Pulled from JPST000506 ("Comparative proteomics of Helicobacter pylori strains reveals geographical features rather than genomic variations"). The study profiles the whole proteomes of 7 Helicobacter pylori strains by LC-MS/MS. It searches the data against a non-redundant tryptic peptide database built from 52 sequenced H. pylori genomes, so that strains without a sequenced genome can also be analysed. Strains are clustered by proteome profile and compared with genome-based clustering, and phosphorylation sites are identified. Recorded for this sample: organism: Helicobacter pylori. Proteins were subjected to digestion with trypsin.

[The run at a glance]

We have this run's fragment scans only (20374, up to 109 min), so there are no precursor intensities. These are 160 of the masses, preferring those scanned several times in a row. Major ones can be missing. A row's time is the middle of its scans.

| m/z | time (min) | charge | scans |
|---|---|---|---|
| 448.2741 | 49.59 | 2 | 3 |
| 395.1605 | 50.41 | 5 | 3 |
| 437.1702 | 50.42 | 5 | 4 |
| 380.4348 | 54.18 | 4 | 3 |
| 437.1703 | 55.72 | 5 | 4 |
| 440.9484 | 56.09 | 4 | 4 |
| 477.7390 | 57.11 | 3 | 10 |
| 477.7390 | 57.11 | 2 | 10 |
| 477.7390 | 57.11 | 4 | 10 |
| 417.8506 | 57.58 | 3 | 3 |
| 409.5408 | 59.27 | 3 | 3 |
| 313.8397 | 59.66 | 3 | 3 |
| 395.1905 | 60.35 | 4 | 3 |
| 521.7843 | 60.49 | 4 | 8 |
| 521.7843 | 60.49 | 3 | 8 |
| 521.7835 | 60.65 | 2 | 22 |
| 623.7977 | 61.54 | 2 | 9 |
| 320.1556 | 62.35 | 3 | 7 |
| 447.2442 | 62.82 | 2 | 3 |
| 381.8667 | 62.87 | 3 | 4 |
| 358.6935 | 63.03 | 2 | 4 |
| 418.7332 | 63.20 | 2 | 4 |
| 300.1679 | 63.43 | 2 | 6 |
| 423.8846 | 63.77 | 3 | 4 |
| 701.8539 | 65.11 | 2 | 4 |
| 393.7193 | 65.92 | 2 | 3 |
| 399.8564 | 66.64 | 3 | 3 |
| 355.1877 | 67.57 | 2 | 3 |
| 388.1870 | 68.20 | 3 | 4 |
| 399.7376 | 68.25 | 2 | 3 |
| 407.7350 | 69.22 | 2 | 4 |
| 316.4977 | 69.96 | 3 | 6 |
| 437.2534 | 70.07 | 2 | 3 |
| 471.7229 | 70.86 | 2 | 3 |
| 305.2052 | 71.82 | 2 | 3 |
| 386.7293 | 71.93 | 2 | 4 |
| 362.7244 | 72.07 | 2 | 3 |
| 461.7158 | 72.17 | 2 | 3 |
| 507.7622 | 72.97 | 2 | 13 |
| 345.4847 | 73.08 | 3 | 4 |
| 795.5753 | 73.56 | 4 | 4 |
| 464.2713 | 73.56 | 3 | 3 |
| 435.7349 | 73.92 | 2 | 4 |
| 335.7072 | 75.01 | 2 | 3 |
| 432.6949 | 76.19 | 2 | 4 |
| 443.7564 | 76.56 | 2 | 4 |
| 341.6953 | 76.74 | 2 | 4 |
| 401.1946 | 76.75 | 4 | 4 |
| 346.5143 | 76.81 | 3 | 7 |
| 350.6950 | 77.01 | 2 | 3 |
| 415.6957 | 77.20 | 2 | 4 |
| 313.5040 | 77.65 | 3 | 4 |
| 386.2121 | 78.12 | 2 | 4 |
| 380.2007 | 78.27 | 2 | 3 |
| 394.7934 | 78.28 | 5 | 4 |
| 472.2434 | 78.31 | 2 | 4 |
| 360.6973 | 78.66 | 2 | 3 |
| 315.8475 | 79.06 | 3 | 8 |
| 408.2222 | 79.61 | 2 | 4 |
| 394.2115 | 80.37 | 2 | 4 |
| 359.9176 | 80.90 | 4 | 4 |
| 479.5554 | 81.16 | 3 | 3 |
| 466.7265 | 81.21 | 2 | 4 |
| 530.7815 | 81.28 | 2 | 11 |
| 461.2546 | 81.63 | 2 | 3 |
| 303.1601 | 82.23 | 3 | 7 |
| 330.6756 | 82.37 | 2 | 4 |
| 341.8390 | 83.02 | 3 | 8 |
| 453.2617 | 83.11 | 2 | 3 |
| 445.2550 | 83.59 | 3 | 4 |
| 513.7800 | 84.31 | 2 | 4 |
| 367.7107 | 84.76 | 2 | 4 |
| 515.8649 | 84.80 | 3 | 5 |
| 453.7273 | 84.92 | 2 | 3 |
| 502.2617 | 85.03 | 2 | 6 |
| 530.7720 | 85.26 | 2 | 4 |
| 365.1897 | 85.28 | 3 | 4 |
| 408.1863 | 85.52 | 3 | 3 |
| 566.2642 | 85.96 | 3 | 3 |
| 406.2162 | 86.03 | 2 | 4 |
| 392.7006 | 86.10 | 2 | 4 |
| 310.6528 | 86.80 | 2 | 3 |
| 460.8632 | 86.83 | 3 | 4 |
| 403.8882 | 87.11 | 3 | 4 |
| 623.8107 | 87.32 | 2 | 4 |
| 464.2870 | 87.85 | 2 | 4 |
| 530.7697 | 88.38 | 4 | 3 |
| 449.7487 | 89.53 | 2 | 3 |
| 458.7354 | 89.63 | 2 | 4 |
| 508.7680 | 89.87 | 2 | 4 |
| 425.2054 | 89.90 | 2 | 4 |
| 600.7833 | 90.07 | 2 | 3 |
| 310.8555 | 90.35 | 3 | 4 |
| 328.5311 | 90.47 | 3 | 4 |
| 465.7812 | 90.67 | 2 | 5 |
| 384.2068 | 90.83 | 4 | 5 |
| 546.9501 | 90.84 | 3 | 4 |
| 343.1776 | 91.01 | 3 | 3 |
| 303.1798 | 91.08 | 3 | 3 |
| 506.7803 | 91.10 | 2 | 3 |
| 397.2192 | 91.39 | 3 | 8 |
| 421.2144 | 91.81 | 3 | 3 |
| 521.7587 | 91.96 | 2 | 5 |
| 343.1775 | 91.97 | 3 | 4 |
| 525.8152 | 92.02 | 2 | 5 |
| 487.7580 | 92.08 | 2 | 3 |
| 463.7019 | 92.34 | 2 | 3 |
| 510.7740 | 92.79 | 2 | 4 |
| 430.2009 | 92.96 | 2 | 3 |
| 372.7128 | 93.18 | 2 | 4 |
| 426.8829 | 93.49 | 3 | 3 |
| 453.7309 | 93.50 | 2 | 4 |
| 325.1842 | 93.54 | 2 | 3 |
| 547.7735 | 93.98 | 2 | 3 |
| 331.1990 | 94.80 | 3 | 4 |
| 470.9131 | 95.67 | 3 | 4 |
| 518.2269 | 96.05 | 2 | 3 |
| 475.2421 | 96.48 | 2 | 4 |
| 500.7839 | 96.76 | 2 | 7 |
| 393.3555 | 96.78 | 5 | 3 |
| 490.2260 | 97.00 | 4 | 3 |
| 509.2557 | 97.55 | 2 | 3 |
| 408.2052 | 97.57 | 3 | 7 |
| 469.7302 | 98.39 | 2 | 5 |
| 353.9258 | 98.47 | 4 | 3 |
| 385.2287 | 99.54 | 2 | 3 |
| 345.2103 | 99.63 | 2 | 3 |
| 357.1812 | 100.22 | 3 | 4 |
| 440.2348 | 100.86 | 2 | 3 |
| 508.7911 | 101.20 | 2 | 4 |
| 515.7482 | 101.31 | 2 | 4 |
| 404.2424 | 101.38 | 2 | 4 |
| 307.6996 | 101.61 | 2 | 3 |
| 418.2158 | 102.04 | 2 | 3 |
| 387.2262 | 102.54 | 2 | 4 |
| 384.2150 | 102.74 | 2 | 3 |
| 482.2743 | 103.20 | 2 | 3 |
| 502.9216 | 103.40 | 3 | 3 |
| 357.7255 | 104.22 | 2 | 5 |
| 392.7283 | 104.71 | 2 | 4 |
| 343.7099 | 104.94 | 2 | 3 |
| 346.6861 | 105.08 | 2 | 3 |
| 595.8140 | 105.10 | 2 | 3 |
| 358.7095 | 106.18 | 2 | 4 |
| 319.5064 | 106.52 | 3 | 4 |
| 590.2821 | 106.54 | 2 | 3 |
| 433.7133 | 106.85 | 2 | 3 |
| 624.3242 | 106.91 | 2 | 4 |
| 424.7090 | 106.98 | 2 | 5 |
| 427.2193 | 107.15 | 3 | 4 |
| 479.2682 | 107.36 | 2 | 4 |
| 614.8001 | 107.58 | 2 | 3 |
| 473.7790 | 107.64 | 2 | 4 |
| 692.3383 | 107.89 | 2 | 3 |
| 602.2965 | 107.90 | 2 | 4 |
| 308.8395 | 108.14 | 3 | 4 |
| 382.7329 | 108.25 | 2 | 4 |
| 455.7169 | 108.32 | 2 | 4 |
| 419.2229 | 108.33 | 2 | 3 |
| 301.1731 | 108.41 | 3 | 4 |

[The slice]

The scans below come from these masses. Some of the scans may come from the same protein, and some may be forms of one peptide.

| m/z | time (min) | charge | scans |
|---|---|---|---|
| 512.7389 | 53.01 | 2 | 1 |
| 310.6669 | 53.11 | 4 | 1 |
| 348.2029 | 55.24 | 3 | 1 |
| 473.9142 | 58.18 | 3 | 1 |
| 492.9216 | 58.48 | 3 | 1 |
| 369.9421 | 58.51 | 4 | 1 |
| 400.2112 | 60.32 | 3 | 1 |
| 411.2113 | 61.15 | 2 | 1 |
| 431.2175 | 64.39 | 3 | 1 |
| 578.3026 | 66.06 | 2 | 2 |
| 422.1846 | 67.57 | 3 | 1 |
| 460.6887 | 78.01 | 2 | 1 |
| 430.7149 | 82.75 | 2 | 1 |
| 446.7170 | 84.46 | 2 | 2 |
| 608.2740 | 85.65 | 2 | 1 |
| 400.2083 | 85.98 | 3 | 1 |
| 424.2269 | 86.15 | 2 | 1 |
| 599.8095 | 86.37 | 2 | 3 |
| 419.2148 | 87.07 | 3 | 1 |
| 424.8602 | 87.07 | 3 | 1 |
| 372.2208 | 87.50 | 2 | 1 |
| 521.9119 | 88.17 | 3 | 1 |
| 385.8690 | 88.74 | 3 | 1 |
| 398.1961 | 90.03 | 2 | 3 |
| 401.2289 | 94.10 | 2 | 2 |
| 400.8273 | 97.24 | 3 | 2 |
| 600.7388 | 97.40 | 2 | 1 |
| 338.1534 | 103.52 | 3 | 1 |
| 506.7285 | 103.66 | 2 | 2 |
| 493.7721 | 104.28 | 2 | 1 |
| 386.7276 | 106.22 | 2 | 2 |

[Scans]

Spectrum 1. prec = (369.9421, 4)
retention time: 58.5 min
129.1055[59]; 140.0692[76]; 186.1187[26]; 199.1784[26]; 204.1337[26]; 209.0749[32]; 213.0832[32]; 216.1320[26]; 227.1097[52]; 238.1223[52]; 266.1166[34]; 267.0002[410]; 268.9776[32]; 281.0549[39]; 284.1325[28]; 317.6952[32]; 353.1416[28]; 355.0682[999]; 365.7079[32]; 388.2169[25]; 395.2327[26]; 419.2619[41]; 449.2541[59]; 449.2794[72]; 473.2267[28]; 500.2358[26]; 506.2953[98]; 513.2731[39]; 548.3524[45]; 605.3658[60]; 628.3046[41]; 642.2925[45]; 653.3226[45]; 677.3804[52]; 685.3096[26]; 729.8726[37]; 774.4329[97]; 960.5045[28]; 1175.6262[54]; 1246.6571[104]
Fragment assignments: 449.2794 y4, 677.3804 y6 +EV, 774.4329 y7 +P, 960.5045 y8 +E(cam), 1175.6262 y10 +SK, 1246.6571 y11 +A, 216.1320 y4-H2O^2+, 213.0832 b2-H2O, 500.2358 b5-NH3, 685.3096 b6-H2O
Match: ETASKE(cam)PEVSSKK (prob. 0.30); else ETASKEPEVSSK(cam)K (prob. 0.20); else ETASKEPEVSSKK(cam) (prob. 0.15); else ETASK(cam)EPEVSSKK (prob. 0.05)
Positional isomers that this scan does not fully resolve.

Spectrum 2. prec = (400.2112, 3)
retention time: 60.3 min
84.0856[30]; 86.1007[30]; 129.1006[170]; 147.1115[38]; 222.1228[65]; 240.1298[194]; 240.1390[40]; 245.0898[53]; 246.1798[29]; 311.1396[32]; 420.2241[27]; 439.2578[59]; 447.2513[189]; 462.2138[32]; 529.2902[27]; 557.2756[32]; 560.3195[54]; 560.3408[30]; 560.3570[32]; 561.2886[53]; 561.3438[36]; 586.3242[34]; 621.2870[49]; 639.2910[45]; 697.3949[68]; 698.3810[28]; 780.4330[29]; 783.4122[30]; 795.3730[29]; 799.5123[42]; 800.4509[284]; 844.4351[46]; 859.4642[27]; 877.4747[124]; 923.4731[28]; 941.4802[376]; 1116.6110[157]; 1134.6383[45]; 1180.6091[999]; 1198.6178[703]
Fragment assignments: 147.1115 y1 +K, 246.1798 y2 +V, 447.2513 y4 +SN, 560.3408 y5 +I, 697.3949 y6 +H, 844.4351 y7 +M(ox), 941.4802 y8 +P, 639.2910 b5, 129.1006 y1-H2O, 780.4330 y7-CH4SO, 923.4731 y8-H2O, 240.1298 b2-H2O, 621.2870 b5-H2O, 311.1396 b5-H2O^2+, 1198.6178 prec
Match: EKPM(ox)HISNVK (prob. 0.99)

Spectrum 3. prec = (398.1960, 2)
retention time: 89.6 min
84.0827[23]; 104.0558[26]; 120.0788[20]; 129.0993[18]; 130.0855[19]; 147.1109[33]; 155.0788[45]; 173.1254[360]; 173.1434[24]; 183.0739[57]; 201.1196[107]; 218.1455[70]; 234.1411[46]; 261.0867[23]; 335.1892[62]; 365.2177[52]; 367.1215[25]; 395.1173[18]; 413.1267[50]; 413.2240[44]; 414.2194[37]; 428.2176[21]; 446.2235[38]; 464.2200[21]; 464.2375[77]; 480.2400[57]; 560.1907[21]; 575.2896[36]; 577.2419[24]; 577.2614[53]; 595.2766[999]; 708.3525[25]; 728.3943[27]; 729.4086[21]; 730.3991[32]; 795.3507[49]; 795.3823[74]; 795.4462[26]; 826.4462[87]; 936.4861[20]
Fragment assignments: 147.1109 y1 +K, 234.1411 y2 +S, 335.1892 y3 +T, 464.2375 y4 +E, 595.2766 y5 +M, 708.3525 y6 +L, 201.1196 b2 +SL, 129.0993 y1-H2O, 130.0855 y1-NH3, 446.2235 y4-H2O, 577.2614 y5-H2O, 173.1254 a2, 795.3823 prec, 261.0867 internal ME
Match: SLMETSK (prob. 0.99)

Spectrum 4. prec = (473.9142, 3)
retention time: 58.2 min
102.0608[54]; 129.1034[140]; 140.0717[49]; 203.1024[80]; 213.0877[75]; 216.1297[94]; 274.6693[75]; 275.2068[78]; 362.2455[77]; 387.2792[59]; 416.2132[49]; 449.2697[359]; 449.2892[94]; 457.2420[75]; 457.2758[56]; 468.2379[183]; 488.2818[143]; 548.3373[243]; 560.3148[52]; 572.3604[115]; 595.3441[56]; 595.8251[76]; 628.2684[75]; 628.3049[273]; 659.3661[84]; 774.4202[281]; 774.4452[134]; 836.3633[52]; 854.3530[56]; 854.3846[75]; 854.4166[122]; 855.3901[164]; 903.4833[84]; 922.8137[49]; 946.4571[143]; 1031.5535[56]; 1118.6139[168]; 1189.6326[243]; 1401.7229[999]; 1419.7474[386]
Fragment assignments: 275.2068 y2 +KK, 362.2455 y3 +S, 449.2697 y4 +S, 548.3373 y5 +V, 274.6693 y5^2+, 774.4452 y7 +PE, 903.4833 y8 +E, 1031.5535 y9 +K, 1118.6139 y10 +S, 1189.6326 y11 +A, 129.1034 y1-H2O, 659.3661 y6-H2O, 213.0877 b2-H2O, 628.3049 b6-H2O, 854.3846 b8-H2O, 855.3901 b8-NH3, 203.1024 a2, 468.2379 prec-NH3^3+, 416.2132 internal ASKE
Match: ETASKEPEVSSKK (prob. 0.99)

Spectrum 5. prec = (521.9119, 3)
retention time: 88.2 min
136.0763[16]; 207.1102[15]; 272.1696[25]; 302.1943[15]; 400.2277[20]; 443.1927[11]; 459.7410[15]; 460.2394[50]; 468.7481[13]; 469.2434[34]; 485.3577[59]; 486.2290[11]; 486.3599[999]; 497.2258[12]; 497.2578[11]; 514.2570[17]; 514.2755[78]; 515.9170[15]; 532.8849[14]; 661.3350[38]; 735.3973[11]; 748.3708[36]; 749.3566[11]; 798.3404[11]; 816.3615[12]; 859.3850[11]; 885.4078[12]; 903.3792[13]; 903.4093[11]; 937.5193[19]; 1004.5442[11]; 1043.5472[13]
Fragment assignments: 272.1696 y2 +PR, 400.2277 y3 +Q, 514.2755 y4 +N, 661.3350 y5 +F, 748.3708 y6 +S, 816.3615 b7, 903.4093 b8 +S, 798.3404 b7-H2O, 443.1927 b8-H2O^2+, 515.9170 prec-H2O^3+, 136.0763 immonium Y
Match: (cam)-YKHDGGTSFNQPR (prob. 0.20); else YKH(cam)DGGTSFNQPR (prob. 0.10)
Positional isomers that this scan does not fully resolve.

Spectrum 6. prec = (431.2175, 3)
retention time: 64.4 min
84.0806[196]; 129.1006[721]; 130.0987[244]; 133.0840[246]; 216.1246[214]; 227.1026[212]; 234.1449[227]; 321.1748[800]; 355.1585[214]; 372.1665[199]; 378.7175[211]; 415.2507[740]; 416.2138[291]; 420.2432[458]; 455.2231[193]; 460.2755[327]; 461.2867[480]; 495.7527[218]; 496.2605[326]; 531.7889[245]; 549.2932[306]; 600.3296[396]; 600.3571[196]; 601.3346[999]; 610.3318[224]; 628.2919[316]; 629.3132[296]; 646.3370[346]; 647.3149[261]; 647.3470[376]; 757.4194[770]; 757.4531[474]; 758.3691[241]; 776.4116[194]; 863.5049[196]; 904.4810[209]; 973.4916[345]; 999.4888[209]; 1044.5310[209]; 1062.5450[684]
Fragment assignments: 234.1449 y2 +SK, 321.1748 y3 +S, 420.2432 y4 +V, 549.2932 y5 +E, 646.3370 y6 +P, 495.7527 y9^2+ +SKE, 129.1006 y1-H2O, 629.3132 y6-NH3, 758.3691 y7-NH3, 973.4916 y9-NH3, 1044.5310 y10-NH3, 628.2919 b6-H2O, 416.2138 internal ASKE, 84.0806 immonium K-NH3
Match: ETASKEPEVSSK (prob. 0.99)

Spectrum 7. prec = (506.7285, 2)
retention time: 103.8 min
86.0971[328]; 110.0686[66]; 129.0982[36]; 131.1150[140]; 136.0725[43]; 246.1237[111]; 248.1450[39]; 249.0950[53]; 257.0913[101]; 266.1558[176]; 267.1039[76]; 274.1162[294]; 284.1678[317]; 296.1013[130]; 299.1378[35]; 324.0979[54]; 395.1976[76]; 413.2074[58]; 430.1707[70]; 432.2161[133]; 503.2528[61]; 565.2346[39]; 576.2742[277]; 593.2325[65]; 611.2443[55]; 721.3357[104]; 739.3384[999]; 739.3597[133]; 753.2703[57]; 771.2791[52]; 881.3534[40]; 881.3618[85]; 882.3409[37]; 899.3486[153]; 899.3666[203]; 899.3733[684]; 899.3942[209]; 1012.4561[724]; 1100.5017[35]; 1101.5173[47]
Fragment assignments: 284.1678 y2 +HK, 413.2074 y3 +E, 576.2742 y4 +Y, 739.3384 y5 +Y, 899.3733 y6 +C(cam), 274.1162 b2 +IC(cam), 395.1976 y3-H2O, 721.3357 y5-H2O, 881.3618 y6-H2O, 882.3409 y6-NH3, 246.1237 a2, 1012.4561 prec, 324.0979 internal C(cam)Y, 430.1707 internal YEH, 593.2325 internal YYEH, 86.0971 immonium L/I, 110.0686 immonium H, 136.0725 immonium Y
Match: IC(cam)YYEHK (prob. 0.99)

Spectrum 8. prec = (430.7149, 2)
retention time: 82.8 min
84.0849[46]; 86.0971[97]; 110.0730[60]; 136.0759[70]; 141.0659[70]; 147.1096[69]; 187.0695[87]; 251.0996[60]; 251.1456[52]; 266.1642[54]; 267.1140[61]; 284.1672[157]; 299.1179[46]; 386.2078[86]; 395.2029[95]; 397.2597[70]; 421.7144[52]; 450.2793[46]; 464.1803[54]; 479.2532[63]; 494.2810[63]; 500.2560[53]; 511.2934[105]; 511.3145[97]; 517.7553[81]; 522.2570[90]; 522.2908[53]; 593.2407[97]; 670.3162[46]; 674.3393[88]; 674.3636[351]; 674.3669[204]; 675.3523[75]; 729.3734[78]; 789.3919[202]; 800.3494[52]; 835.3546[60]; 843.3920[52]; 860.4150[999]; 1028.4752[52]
Fragment assignments: 284.1672 y2 +HK, 397.2597 y3 +I, 511.2934 y4 +N, 674.3636 y5 +Y, 789.3919 y6 +D, 395.2029 y6^2+, 187.0695 b2 +AD, 464.1803 b4 +YN, 266.1642 y2-H2O, 494.2810 y4-NH3, 421.7144 prec-H2O^2+, 86.0971 immonium L/I, 110.0730 immonium H, 136.0759 immonium Y
Match: ADYNIHK (prob. 0.98)

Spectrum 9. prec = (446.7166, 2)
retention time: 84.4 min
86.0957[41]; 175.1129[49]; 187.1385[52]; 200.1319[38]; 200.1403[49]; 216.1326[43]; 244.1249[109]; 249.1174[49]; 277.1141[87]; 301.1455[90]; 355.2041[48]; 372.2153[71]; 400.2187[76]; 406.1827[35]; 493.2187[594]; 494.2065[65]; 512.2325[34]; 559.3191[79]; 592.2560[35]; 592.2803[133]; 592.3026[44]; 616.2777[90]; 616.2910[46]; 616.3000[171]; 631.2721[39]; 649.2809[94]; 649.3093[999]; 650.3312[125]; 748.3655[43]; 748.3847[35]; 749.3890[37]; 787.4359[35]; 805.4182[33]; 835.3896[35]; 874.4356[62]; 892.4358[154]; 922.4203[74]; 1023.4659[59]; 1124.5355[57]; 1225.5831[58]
Fragment assignments: 406.1827 y3 +AC(cam)R, 493.2187 y4 +S, 592.2803 y5 +V, 649.3093 y6 +G, 748.3847 y7 +V, 244.1249 b3 +SGV, 301.1455 b4 +G, 400.2187 b5 +V, 216.1326 a3
Match: SGVGVSAC(cam)R (prob. 0.99)

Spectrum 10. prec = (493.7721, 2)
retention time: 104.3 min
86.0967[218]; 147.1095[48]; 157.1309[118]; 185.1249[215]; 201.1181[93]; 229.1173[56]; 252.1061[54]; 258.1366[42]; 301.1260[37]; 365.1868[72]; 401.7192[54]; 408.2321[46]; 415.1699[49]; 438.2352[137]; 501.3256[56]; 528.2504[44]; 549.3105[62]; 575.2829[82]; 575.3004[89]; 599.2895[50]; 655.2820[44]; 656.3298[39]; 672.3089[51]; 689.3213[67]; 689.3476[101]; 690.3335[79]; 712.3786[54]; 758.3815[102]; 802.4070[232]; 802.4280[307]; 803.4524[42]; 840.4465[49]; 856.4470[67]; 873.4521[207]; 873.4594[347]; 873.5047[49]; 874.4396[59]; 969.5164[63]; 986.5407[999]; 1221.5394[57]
Fragment assignments: 438.2352 y3 +YQK, 575.3004 y4 +H, 689.3476 y5 +N, 802.4280 y6 +L, 401.7192 y6^2+, 873.4594 y7 +A, 185.1249 b2 +IA, 549.3105 b5 +LNH, 712.3786 b6 +Y, 840.4465 b7 +Q, 672.3089 y5-NH3, 856.4470 y7-NH3, 157.1309 a2, 986.5407 prec, 86.0967 immonium L/I
Match: IALNHYQK (prob. 0.99)

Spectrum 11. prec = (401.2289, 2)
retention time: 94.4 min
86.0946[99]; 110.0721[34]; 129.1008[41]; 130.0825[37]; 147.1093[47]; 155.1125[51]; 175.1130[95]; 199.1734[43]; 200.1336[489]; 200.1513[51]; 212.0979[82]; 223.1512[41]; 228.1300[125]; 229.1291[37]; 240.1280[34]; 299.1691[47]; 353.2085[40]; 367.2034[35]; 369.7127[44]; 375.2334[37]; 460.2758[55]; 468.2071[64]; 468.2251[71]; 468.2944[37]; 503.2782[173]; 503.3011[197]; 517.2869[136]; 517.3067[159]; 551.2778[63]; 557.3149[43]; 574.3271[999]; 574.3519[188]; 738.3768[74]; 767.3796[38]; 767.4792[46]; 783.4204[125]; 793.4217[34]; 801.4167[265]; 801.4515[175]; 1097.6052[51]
Fragment assignments: no assignments
Match: none found

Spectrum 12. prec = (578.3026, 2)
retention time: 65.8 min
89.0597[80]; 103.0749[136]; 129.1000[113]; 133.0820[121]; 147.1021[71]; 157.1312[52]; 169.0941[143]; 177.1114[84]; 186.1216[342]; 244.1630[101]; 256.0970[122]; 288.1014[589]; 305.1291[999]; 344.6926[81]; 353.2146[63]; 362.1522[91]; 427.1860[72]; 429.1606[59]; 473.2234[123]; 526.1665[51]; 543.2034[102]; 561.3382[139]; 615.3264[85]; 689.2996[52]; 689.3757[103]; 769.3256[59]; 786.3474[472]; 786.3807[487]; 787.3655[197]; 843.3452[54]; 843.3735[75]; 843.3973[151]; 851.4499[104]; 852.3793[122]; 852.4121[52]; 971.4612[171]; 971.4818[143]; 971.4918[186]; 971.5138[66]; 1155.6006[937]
Fragment assignments: 244.1630 y2 +PK, 689.2996 y6, 786.3474 y7 +P, 971.4818 y8 +K(cam), 769.3256 y7-NH3, 353.2146 b3-NH3, 157.1312 a2, 1155.6006 prec
Match: AIK(cam)PTDDNPK (prob. 0.25); else AIKPTDD(cam)NPK (prob. 0.05); else AIKPTD(cam)DNPK (prob. 0.05)
Positional isomers that this scan does not fully resolve.

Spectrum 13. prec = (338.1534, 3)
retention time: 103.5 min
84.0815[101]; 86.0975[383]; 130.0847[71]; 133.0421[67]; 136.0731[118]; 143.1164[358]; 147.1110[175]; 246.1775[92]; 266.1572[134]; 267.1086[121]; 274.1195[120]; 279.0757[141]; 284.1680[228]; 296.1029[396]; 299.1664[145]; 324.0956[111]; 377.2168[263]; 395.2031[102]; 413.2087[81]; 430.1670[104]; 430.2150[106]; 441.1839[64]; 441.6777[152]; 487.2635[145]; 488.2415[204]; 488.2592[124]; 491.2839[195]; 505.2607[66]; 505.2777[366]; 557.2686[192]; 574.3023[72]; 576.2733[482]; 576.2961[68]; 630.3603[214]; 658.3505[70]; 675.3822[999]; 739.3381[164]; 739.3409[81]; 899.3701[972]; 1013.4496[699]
Same neutral mass as scan 7, in a different charge state and at about the same time. Shared peaks include scan 7's b2, y2, y3, y4, y5 and y6.
Fragment assignments: 147.1110 y1 +K, 284.1680 y2 +H, 413.2087 y3 +E, 576.2733 y4 +Y, 739.3409 y5 +Y, 899.3701 y6 +C(cam), 274.1195 b2 +IC(cam), 130.0847 y1-NH3, 266.1572 y2-H2O, 395.2031 y3-H2O, 441.1839 y6-H2O^2+, 441.6777 y6-NH3^2+, 430.1670 internal YEH, 84.0815 immonium K-NH3, 86.0975 immonium L/I, 133.0421 immonium C(cam), 136.0731 immonium Y
Match: IC(cam)YYEHK (prob. 0.99)

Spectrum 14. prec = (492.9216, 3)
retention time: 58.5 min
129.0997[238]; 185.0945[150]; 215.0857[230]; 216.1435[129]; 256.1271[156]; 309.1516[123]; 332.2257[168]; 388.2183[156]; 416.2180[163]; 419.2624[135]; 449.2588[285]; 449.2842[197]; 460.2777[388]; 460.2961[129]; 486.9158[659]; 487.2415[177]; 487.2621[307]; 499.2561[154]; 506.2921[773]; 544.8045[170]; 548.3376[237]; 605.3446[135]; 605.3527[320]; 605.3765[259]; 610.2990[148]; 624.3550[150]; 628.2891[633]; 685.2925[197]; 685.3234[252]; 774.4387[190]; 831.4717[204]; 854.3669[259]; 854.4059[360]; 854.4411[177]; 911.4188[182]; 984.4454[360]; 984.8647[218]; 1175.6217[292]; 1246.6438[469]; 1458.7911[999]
Compared with scan 4, this peptide measures about 57.02 Da heavier. Shifted by that mass: scan 4's y2 to 332.2257, y3 to 419.2624, y4 to 506.2921, y5 to 605.3527, y7 to 831.4717.
Fragment assignments: 332.2257 y2 +K(cam)K, 419.2624 y3 +S, 506.2921 y4 +S, 605.3527 y5 +V, 831.4717 y7 +PE, 544.8045 y9^2+ +KE, 1175.6217 y10 +S, 1246.6438 y11 +A, 499.2561 b5-H2O, 628.2891 b6-H2O, 854.4059 b8-H2O, 486.9158 prec-H2O^3+, 487.2415 prec-NH3^3+, 388.2183 internal TASK
Match: ETASKEPEVSSK(cam)K (prob. 0.70)

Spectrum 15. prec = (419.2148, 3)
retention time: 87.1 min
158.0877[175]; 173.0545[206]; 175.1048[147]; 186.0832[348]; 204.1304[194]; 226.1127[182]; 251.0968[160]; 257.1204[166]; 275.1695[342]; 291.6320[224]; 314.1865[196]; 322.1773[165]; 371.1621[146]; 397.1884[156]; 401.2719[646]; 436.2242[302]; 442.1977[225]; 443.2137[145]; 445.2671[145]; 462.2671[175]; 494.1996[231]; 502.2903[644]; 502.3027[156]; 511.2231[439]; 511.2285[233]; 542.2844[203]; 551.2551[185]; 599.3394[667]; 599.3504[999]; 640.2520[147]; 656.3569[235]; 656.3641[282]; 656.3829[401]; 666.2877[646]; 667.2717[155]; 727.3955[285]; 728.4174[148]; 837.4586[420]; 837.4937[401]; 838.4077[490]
Fragment assignments: 204.1304 y2 +GK, 275.1695 y3 +A, 445.2671 y5 +AV, 502.3027 y6 +G, 599.3504 y7 +P, 656.3641 y8 +G, 727.3955 y9 +A, 186.0832 b2 +(cam)-GA, 257.1204 b3 +A, 371.1621 b4 +N, 442.1977 b5 +A, 511.2285 b6-H2O, 640.2520 b8-NH3, 158.0877 a2
Match: (cam)-GAANASAGPGAVAGK (prob. 0.75)

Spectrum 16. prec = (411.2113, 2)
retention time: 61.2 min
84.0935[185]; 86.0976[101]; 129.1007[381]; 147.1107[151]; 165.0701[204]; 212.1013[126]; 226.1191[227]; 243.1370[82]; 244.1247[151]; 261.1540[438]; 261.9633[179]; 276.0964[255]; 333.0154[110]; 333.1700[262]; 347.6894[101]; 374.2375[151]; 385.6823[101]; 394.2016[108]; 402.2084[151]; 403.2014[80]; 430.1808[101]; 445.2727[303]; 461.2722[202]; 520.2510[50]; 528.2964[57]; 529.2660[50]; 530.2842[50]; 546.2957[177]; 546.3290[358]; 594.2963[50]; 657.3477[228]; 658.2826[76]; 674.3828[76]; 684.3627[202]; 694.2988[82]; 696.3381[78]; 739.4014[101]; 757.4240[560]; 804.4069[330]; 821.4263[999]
Fragment assignments: 147.1107 y1 +K, 261.1540 y2 +N, 374.2375 y3 +I, 445.2727 y4 +A, 546.3290 y5 +T, 674.3828 y6 +Q, 276.0964 b2 +M(ox)Q, 129.1007 y1-H2O, 244.1247 y2-NH3, 657.3477 y6-NH3, 212.1013 b2-CH4SO, 430.1808 b4-H2O, 658.2826 b6-NH3, 402.2084 prec-H2O^2+, 86.0976 immonium L/I
Match: M(ox)QTAINK (prob. 0.99)

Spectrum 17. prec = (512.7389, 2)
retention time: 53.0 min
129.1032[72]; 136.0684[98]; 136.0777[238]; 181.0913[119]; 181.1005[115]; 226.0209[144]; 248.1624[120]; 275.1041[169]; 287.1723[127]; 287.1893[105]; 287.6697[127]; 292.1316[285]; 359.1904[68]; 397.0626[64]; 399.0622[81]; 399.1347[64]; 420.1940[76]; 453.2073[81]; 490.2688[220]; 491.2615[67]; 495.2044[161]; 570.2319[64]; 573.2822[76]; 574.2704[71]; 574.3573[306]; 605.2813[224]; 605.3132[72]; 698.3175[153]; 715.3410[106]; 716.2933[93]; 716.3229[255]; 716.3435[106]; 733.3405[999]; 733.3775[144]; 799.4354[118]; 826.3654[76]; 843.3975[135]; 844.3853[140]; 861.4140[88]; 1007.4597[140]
Fragment assignments: 248.1624 y2 +TK, 490.2688 y4 +NQ, 605.2813 y5 +D, 733.3405 y6 +Q, 861.4140 y7 +Q, 292.1316 b2 +YQ, 420.1940 b3 +Q, 129.1032 y1-H2O, 359.1904 y3-NH3, 715.3410 y6-H2O, 716.3229 y6-NH3, 843.3975 y7-H2O, 844.3853 y7-NH3, 275.1041 b2-NH3, 136.0777 immonium Y
Match: YQQDNQTK (prob. 0.80); else YQQNDQTK (prob. 0.05)
More than one sequence is compatible with the scan.

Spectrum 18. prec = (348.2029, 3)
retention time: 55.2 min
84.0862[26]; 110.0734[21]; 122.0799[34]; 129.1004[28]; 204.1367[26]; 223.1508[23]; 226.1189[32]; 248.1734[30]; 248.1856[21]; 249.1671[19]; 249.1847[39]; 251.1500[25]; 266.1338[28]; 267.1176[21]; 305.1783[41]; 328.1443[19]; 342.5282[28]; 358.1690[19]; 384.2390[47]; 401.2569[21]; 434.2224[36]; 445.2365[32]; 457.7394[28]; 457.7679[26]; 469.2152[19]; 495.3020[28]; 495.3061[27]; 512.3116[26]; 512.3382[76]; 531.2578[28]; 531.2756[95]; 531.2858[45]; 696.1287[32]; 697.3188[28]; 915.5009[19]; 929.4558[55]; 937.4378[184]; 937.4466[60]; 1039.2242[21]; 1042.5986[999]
Fragment assignments: 204.1367 y2 +GK, 305.1783 y3 +T, 434.2224 y4 +E, 531.2756 y5 +P, 384.2390 b3 +RLN, 512.3382 b4 +K, 495.3020 b4-NH3, 342.5282 prec-NH3^3+, 1042.5986 prec
Match: RLNKPETGK (prob. 0.99)

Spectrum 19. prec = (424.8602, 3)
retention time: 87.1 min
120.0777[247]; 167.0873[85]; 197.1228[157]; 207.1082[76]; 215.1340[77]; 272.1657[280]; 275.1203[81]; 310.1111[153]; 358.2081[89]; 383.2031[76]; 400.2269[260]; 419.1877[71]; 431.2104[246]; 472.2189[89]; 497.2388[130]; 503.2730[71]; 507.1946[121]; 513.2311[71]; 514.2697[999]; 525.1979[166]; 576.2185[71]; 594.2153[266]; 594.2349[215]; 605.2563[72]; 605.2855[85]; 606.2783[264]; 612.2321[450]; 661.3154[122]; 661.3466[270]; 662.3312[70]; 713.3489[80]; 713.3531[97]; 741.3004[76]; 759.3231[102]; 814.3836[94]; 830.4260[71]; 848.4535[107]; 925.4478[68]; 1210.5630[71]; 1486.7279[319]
Fragment assignments: 272.1657 y2 +PR, 400.2269 y3 +Q, 514.2697 y4 +N, 310.1111 b2 +H(cam)D, 525.1979 b5 +GGT, 612.2321 b6 +S, 383.2031 y3-NH3, 497.2388 y4-NH3, 507.1946 b5-H2O, 594.2153 b6-H2O, 419.1877 prec-NH3^3+, 120.0777 immonium F
Match: H(cam)DGGTSFNQPR (prob. 0.45); else (cam)-HDGGTSFNQPR (prob. 0.15); else HD(cam)GGTSFNQPR (prob. 0.10)
Positional isomers that this scan does not fully resolve.

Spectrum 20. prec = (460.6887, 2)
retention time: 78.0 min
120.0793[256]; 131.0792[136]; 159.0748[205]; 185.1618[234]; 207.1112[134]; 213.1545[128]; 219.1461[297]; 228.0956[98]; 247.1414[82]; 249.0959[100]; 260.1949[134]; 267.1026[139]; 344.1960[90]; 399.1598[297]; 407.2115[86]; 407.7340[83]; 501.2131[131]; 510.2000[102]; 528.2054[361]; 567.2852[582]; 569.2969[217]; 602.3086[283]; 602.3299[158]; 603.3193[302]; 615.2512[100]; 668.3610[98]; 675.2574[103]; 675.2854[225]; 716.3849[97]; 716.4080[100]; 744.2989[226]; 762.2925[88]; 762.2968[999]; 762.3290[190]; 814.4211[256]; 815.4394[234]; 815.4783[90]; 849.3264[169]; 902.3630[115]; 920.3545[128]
Fragment assignments: 399.1598 y3 +HNE, 528.2054 y4 +E, 675.2574 y5 +F, 762.2968 y6 +S, 849.3264 y7 +S, 159.0748 b2 +AS, 510.2000 y4-H2O, 744.2989 y6-H2O, 228.0956 b3-H2O, 131.0792 a2, 120.0793 immonium F
Match: ASSFEHNE (prob. 0.99)

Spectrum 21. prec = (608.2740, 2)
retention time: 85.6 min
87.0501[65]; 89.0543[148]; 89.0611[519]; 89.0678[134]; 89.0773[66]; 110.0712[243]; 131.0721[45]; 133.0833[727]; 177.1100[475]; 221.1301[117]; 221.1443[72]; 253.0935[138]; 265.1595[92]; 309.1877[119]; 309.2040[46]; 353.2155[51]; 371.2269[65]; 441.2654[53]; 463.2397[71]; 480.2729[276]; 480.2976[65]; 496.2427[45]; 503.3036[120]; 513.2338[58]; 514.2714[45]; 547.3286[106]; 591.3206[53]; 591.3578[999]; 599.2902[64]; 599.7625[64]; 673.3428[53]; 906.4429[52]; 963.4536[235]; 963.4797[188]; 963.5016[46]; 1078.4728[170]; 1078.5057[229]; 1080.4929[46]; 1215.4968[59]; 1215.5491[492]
Fragment assignments: 514.2714 y4, 906.4429 y8, 963.4536 y9 +G, 1078.5057 y10 +D, 253.0935 b2 +HD, 599.7625 prec-NH3^2+, 1215.5491 prec, 110.0712 immonium H
Match: HDGGTSFNQPR (prob. 0.90)

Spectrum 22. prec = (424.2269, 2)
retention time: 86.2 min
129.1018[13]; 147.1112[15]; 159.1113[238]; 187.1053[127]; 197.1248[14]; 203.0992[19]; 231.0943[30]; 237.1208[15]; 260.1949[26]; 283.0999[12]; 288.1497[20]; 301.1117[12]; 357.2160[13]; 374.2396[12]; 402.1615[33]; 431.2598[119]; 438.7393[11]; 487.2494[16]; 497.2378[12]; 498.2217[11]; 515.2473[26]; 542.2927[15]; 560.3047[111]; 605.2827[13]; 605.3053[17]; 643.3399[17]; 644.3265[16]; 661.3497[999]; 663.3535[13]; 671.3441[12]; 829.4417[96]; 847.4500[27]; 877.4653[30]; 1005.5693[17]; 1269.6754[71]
Fragment assignments: 147.1112 y1 +K, 260.1949 y2 +L, 374.2396 y3 +N, 431.2598 y4 +G, 560.3047 y5 +E, 661.3497 y6 +T, 187.1053 b2 +SV, 288.1497 b3 +T, 129.1018 y1-H2O, 357.2160 y3-NH3, 542.2927 y5-H2O, 643.3399 y6-H2O, 644.3265 y6-NH3, 159.1113 a2, 847.4500 prec, 231.0943 internal TE, 283.0999 internal EGN-H2O, 301.1117 internal EGN, 402.1615 internal TEGN
Match: SVTEGNLK (prob. 0.99)

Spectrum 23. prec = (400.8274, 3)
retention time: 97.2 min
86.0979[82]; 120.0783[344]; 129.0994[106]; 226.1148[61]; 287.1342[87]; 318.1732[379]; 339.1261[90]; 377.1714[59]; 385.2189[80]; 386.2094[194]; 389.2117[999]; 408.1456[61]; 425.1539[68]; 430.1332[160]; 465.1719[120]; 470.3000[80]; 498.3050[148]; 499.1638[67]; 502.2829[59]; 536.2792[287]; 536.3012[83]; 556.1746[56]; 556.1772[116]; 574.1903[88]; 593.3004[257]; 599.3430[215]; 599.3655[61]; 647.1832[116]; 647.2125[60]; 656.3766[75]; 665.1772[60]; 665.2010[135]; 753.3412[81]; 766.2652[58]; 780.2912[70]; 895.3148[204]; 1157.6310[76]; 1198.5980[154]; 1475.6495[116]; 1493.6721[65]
Fragment assignments: 318.1732 y3 +GNK, 389.2117 y4 +A, 536.2792 y5 +F, 593.3004 y6 +G, 753.3412 y7 +C(cam), 377.1714 y7^2+, 665.2010 b6, 430.1332 b4-H2O, 647.1832 b6-H2O, 120.0783 immonium F
Match: ETGC(cam)C(cam)GFAGNK (prob. 0.99)

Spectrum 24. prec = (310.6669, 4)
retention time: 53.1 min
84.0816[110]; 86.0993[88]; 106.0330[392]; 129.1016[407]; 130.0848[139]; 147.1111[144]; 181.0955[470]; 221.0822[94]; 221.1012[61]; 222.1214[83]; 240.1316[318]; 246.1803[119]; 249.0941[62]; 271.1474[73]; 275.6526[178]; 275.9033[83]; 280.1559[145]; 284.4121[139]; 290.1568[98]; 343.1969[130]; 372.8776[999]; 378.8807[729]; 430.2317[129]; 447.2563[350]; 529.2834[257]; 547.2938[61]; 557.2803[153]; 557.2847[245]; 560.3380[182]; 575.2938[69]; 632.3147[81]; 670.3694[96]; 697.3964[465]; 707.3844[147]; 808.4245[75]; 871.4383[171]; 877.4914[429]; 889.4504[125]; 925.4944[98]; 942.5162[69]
Fragment assignments: 147.1111 y1 +K, 246.1803 y2 +V, 447.2563 y4 +SN, 560.3380 y5 +I, 697.3964 y6 +H, 925.4944 y8 +PM, 129.1016 y1-H2O, 130.0848 y1-NH3, 343.1969 y3-NH3, 430.2317 y4-NH3, 84.0816 immonium K-NH3
Match: (cam)-EKPMHISNVK (prob. 0.45); else EK(cam)PMHISNVK (prob. 0.10); else EKPMH(cam)ISNVK (prob. 0.10); else EKPM(cam)HISNVK (prob. 0.05)
Positional isomers that this scan does not fully resolve.

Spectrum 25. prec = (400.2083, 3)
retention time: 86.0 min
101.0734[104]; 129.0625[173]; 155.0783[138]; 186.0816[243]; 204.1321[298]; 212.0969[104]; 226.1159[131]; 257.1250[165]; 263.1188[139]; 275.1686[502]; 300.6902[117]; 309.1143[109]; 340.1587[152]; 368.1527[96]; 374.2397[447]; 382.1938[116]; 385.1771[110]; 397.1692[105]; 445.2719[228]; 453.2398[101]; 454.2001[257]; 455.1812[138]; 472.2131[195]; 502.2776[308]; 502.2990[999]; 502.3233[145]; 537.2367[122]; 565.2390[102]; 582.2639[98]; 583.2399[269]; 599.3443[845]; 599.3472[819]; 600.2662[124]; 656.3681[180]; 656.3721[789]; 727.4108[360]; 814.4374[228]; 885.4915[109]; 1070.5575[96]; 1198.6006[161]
Fragment assignments: 204.1321 y2 +GK, 275.1686 y3 +A, 374.2397 y4 +V, 445.2719 y5 +A, 502.2990 y6 +G, 599.3472 y7 +P, 656.3721 y8 +G, 727.4108 y9 +A, 814.4374 y10 +S, 885.4915 y11 +A, 1070.5575 y13 +AN, 385.1771 b5, 472.2131 b6 +S, 600.2662 b8 +AG, 368.1527 b5-NH3, 454.2001 b6-H2O, 455.1812 b6-NH3, 582.2639 b8-H2O, 583.2399 b8-NH3, 226.1159 internal AGP, 257.1250 internal AAN, 453.2398 internal PGAVAG
Match: GAANASAGPGAVAGK (prob. 0.99)

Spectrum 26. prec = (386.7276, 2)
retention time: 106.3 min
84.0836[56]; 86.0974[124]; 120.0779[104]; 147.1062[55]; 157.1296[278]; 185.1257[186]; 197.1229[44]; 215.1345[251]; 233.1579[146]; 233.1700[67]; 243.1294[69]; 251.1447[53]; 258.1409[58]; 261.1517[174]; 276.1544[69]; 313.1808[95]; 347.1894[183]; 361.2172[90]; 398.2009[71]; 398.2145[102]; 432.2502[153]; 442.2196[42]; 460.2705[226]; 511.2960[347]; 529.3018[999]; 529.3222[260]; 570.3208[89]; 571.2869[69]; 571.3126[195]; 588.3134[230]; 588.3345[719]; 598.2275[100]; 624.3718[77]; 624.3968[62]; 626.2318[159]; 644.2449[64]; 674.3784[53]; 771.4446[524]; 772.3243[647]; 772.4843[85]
Fragment assignments: 276.1544 y2 +EK, 347.1894 y3 +A, 460.2705 y4 +I, 588.3345 y5 +Q, 185.1257 b2 +AI, 313.1808 b3 +Q, 258.1409 y2-H2O, 570.3208 y5-H2O, 571.3126 y5-NH3, 157.1296 a2, 86.0974 immonium L/I
Match: AIQIAEK (prob. 0.70)

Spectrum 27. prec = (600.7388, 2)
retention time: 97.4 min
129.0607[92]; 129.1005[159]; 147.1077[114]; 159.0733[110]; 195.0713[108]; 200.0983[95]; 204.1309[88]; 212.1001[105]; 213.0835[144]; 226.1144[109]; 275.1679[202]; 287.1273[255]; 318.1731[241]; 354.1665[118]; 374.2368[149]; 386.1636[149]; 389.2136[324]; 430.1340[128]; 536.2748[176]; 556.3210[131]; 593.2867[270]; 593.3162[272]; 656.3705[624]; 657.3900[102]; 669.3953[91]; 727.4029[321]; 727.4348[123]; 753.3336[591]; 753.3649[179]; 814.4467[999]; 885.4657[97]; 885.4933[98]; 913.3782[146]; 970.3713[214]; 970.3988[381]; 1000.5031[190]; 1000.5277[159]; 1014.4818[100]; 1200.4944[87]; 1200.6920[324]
The same neutral mass as scan 23, at another charge and at about the same time. The peaks in common include scan 23's y3, y4, y5 and y7.
Fragment assignments: 318.1731 y3 +GNK, 389.2136 y4 +A, 536.2748 y5 +F, 753.3336 y7 +C(cam)G, 913.3782 y8 +C(cam), 970.3988 y9 +G, 129.1005 y1-H2O, 213.0835 b2-H2O, 430.1340 b4-H2O
Match: ETGC(cam)C(cam)GFAGNK (prob. 0.99)

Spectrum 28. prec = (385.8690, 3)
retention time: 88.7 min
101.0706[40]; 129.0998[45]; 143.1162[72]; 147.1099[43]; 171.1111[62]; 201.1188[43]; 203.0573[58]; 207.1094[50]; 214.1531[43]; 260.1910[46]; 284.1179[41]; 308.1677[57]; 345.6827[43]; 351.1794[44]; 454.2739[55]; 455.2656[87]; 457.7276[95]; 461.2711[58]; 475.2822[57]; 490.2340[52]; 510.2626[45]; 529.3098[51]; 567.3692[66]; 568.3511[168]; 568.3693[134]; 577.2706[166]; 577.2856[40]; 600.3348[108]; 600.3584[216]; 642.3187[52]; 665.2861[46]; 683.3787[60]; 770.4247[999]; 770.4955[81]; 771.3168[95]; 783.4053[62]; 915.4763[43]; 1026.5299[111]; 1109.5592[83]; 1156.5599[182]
Fragment assignments: 147.1099 y1 +K, 457.7276 y8^2+, 568.3511 b5, 683.3787 b6 +D, 101.0706 a1, 214.1531 a2
Match: (cam)-AIKPTDDNPK (prob. 0.30)

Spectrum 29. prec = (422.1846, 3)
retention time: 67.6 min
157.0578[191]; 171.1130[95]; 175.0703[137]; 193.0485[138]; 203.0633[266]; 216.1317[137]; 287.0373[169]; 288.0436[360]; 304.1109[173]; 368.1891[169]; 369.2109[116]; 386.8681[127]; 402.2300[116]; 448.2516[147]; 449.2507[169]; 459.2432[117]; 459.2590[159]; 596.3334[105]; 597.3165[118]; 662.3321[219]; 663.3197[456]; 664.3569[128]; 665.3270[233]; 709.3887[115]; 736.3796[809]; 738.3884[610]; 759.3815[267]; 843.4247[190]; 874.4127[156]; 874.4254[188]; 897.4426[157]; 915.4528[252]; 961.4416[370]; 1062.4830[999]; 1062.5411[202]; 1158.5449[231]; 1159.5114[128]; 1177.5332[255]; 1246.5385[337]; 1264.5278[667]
Fragment assignments: 402.2300 y4, 459.2590 y5 +G, 759.3815 y7 +YH, 874.4127 y8 +D, 961.4416 y9 +S, 1062.4830 y10 +T, 1177.5332 y11 +D, 203.0633 b2 +SD, 304.1109 b3 +T, 1159.5114 y11-H2O, 175.0703 a2
Match: SDTSDYHGGPTK (prob. 0.99)

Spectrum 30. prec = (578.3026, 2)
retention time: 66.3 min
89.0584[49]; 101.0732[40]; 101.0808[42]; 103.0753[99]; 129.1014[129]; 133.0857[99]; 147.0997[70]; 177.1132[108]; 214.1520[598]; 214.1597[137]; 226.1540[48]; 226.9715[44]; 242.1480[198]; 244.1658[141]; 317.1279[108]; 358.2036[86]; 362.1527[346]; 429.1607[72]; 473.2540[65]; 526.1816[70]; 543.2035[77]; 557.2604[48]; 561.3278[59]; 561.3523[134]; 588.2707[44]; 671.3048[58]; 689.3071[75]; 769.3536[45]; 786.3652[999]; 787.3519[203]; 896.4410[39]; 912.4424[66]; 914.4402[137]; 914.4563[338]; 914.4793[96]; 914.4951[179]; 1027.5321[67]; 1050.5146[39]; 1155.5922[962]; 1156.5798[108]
Fragment assignments: 244.1658 y2 +PK, 358.2036 y3 +N, 588.2707 y5 +DD, 689.3071 y6 +T, 786.3652 y7 +P, 914.4563 y8 +K, 1027.5321 y9 +I, 242.1480 b2 +(cam)-AI, 912.4424 b8, 129.1014 y1-H2O, 226.1540 y2-H2O, 671.3048 y6-H2O, 896.4410 y8-H2O, 214.1520 a2, 1155.5922 prec, 429.1607 internal PTDD, 543.2035 internal PTDDN
Match: (cam)-AIKPTDDNPK (prob. 0.85)

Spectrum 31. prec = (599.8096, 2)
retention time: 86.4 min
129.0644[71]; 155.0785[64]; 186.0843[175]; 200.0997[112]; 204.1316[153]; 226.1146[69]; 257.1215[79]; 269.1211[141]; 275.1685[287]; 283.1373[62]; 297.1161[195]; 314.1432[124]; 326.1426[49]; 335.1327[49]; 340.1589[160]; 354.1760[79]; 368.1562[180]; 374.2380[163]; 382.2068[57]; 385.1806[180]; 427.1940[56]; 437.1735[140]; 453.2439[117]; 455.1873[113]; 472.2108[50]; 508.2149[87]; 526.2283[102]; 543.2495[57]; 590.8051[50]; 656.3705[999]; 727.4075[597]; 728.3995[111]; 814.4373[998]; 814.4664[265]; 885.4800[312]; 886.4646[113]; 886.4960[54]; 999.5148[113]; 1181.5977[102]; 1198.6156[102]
Same neutral mass as scan 25, at another charge and at about the same time. Shared peaks include scan 25's b6, y2, y3, y4, y8, y9, y10 and y11.
Fragment assignments: 204.1316 y2 +GK, 275.1685 y3 +A, 374.2380 y4 +V, 656.3705 y8, 727.4075 y9 +A, 814.4373 y10 +S, 885.4800 y11 +A, 999.5148 y12 +N, 129.0644 b2 +GA, 200.0997 b3 +A, 314.1432 b4 +N, 385.1806 b5 +A, 472.2108 b6 +S, 543.2495 b7 +A, 297.1161 b4-NH3, 368.1562 b5-NH3, 455.1873 b6-NH3, 526.2283 b7-NH3, 590.8051 prec-H2O^2+, 1198.6156 prec, 186.0843 internal AN, 257.1215 internal AAN, 283.1373 internal AGPG, 453.2439 internal PGAVAG
Match: GAANASAGPGAVAGK (prob. 0.99)

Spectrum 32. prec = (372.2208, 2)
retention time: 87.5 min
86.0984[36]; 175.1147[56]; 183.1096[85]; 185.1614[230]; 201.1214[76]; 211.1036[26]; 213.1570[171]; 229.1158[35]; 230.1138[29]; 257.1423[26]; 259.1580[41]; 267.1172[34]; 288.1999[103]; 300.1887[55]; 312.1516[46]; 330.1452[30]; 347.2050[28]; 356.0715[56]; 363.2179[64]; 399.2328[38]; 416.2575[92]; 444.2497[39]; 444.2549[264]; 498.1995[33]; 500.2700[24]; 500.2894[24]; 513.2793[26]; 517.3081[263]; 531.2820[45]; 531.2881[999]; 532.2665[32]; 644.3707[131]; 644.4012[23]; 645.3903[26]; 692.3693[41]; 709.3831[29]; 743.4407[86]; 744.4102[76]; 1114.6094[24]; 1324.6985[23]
Fragment assignments: 347.2050 y3 +ATR, 444.2549 y4 +P, 531.2881 y5 +S, 644.3707 y6 +L, 213.1570 b2 +VL, 300.1887 b3 +S, 513.2793 y5-H2O, 257.1423 y5-H2O^2+, 185.1614 a2, 363.2179 prec-H2O^2+, 743.4407 prec, 201.1214 internal LS, 86.0984 immonium L/I
Match: VLSPATR (prob. 0.98)

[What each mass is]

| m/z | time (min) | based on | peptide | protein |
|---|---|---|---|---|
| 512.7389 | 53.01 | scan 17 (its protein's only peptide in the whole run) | YQQDNQTK (uncertain) | hopQ, if the peptide is right (rests on one peptide) |
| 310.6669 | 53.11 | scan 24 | (cam)-EKPMHISNVK (only a guess) | rplX, if the peptide is right |
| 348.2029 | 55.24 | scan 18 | RLNKPETGK | histidine kinase (A0A7K1P1L9) |
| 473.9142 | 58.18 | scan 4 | ETASKEPEVSSKK | a variant or close relative of Sodium:calcium antiporter (A0AAW8XC22) |
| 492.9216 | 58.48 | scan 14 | ETASKEPEVSSK(cam)K (uncertain) | a variant or close relative of Sodium:calcium antiporter (A0AAW8XC22), if the peptide is right |
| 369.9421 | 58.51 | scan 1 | ETASKE(cam)PEVSSKK (only a guess) | a variant or close relative of Sodium:calcium antiporter (A0AAW8XC22), if the peptide is right |
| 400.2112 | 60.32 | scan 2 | EKPM(ox)HISNVK | rplX |
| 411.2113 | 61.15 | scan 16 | M(ox)QTAINK | Methyl-accepting chemotaxis protein (A0AB74KM24) |
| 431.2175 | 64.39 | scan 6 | ETASKEPEVSSK | a variant or close relative of Sodium:calcium antiporter (A0AAW8XC22) |
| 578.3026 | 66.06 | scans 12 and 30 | (cam)-AIKPTDDNPK | rplX |
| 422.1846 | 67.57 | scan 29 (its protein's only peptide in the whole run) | SDTSDYHGGPTK | Alginate lyase (A0A2A6YM26) (rests on one peptide) |
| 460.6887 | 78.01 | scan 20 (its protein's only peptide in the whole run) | ASSFEHNE | nikR (rests on one peptide) |
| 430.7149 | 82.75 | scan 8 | ADYNIHK | Heme transporter BhuA (A0AAD1DAA1) |
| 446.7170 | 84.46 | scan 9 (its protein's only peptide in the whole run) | SGVGVSAC(cam)R | DUF374 domain-containing protein (A0A7K1NYG4) (rests on one peptide) |
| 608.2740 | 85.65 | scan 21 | HDGGTSFNQPR | Heme transporter BhuA (A0AAD1DAA1) |
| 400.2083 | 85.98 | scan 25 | GAANASAGPGAVAGK | Heme transporter BhuA (A0AAD1DAA1) |
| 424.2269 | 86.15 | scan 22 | SVTEGNLK | Methyl-accepting chemotaxis protein (A0AB74KM24) |
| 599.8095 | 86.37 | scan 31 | GAANASAGPGAVAGK | Heme transporter BhuA (A0AAD1DAA1) |
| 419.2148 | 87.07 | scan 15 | (cam)-GAANASAGPGAVAGK (uncertain) | Heme transporter BhuA (A0AAD1DAA1), if the peptide is right |
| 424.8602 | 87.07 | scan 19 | H(cam)DGGTSFNQPR (only a guess) | Heme transporter BhuA (A0AAD1DAA1), if the peptide is right |
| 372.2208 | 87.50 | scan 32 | VLSPATR | cagb |
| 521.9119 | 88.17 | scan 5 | (cam)-YKHDGGTSFNQPR (only a guess) | Heme transporter BhuA (A0AAD1DAA1), if the peptide is right |
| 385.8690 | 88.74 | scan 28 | (cam)-AIKPTDDNPK (only a guess) | rplX, if the peptide is right |
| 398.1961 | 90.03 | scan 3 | SLMETSK | Methyl-accepting chemotaxis protein (A0AB74KM24) |
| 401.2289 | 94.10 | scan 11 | unlabelled | - |
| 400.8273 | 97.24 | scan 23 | ETGC(cam)C(cam)GFAGNK | D-lactate dehydrogenase (cytochrome) (A0AB36KB91) |
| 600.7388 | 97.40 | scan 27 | ETGC(cam)C(cam)GFAGNK | D-lactate dehydrogenase (cytochrome) (A0AB36KB91) |
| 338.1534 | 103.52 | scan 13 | IC(cam)YYEHK | Sodium:calcium antiporter (A0AAW8XC22) |
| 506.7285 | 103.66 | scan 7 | IC(cam)YYEHK | Sodium:calcium antiporter (A0AAW8XC22) |
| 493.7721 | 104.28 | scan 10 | IALNHYQK | D-lactate dehydrogenase (cytochrome) (A0AB36KB91) |
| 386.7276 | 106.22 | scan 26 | AIQIAEK (uncertain) | ispH, if the peptide is right |

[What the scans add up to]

- Scans 2 and 30: 2 peptides of Large ribosomal subunit protein uL24 (rplX, P56049). These scans cover residues 46-55 and 62-71 of its 73 residues. Scans 12, 24 and 28 may belong here too.
- Scans 3, 16 and 22: 3 peptides of Methyl-accepting chemotaxis protein (EGM89_02110, A0AB74KM24). These scans cover residues 368-374, 515-521 and 640-647 of its 675 residues.
- Scans 4, 6, 7 and 13: 3 peptides of Sodium:calcium antiporter (RGC53_02215, A0AAW8XC22) or of its close relatives. Scans 1 and 14 may belong here too.
- Scans 8, 21, 25 and 31: 3 peptides of Heme transporter BhuA (bhuA_1, A0AAD1DAA1). These scans cover residues 127-141, 310-320 and 745-751 of its 863 residues. Scans 5, 15 and 19 may belong here too.
- Scans 10, 23 and 27: 2 peptides of D-lactate dehydrogenase (cytochrome) (B0X41_07785, A0AB36KB91). These scans cover residues 629-636 and 880-890 of its 948 residues.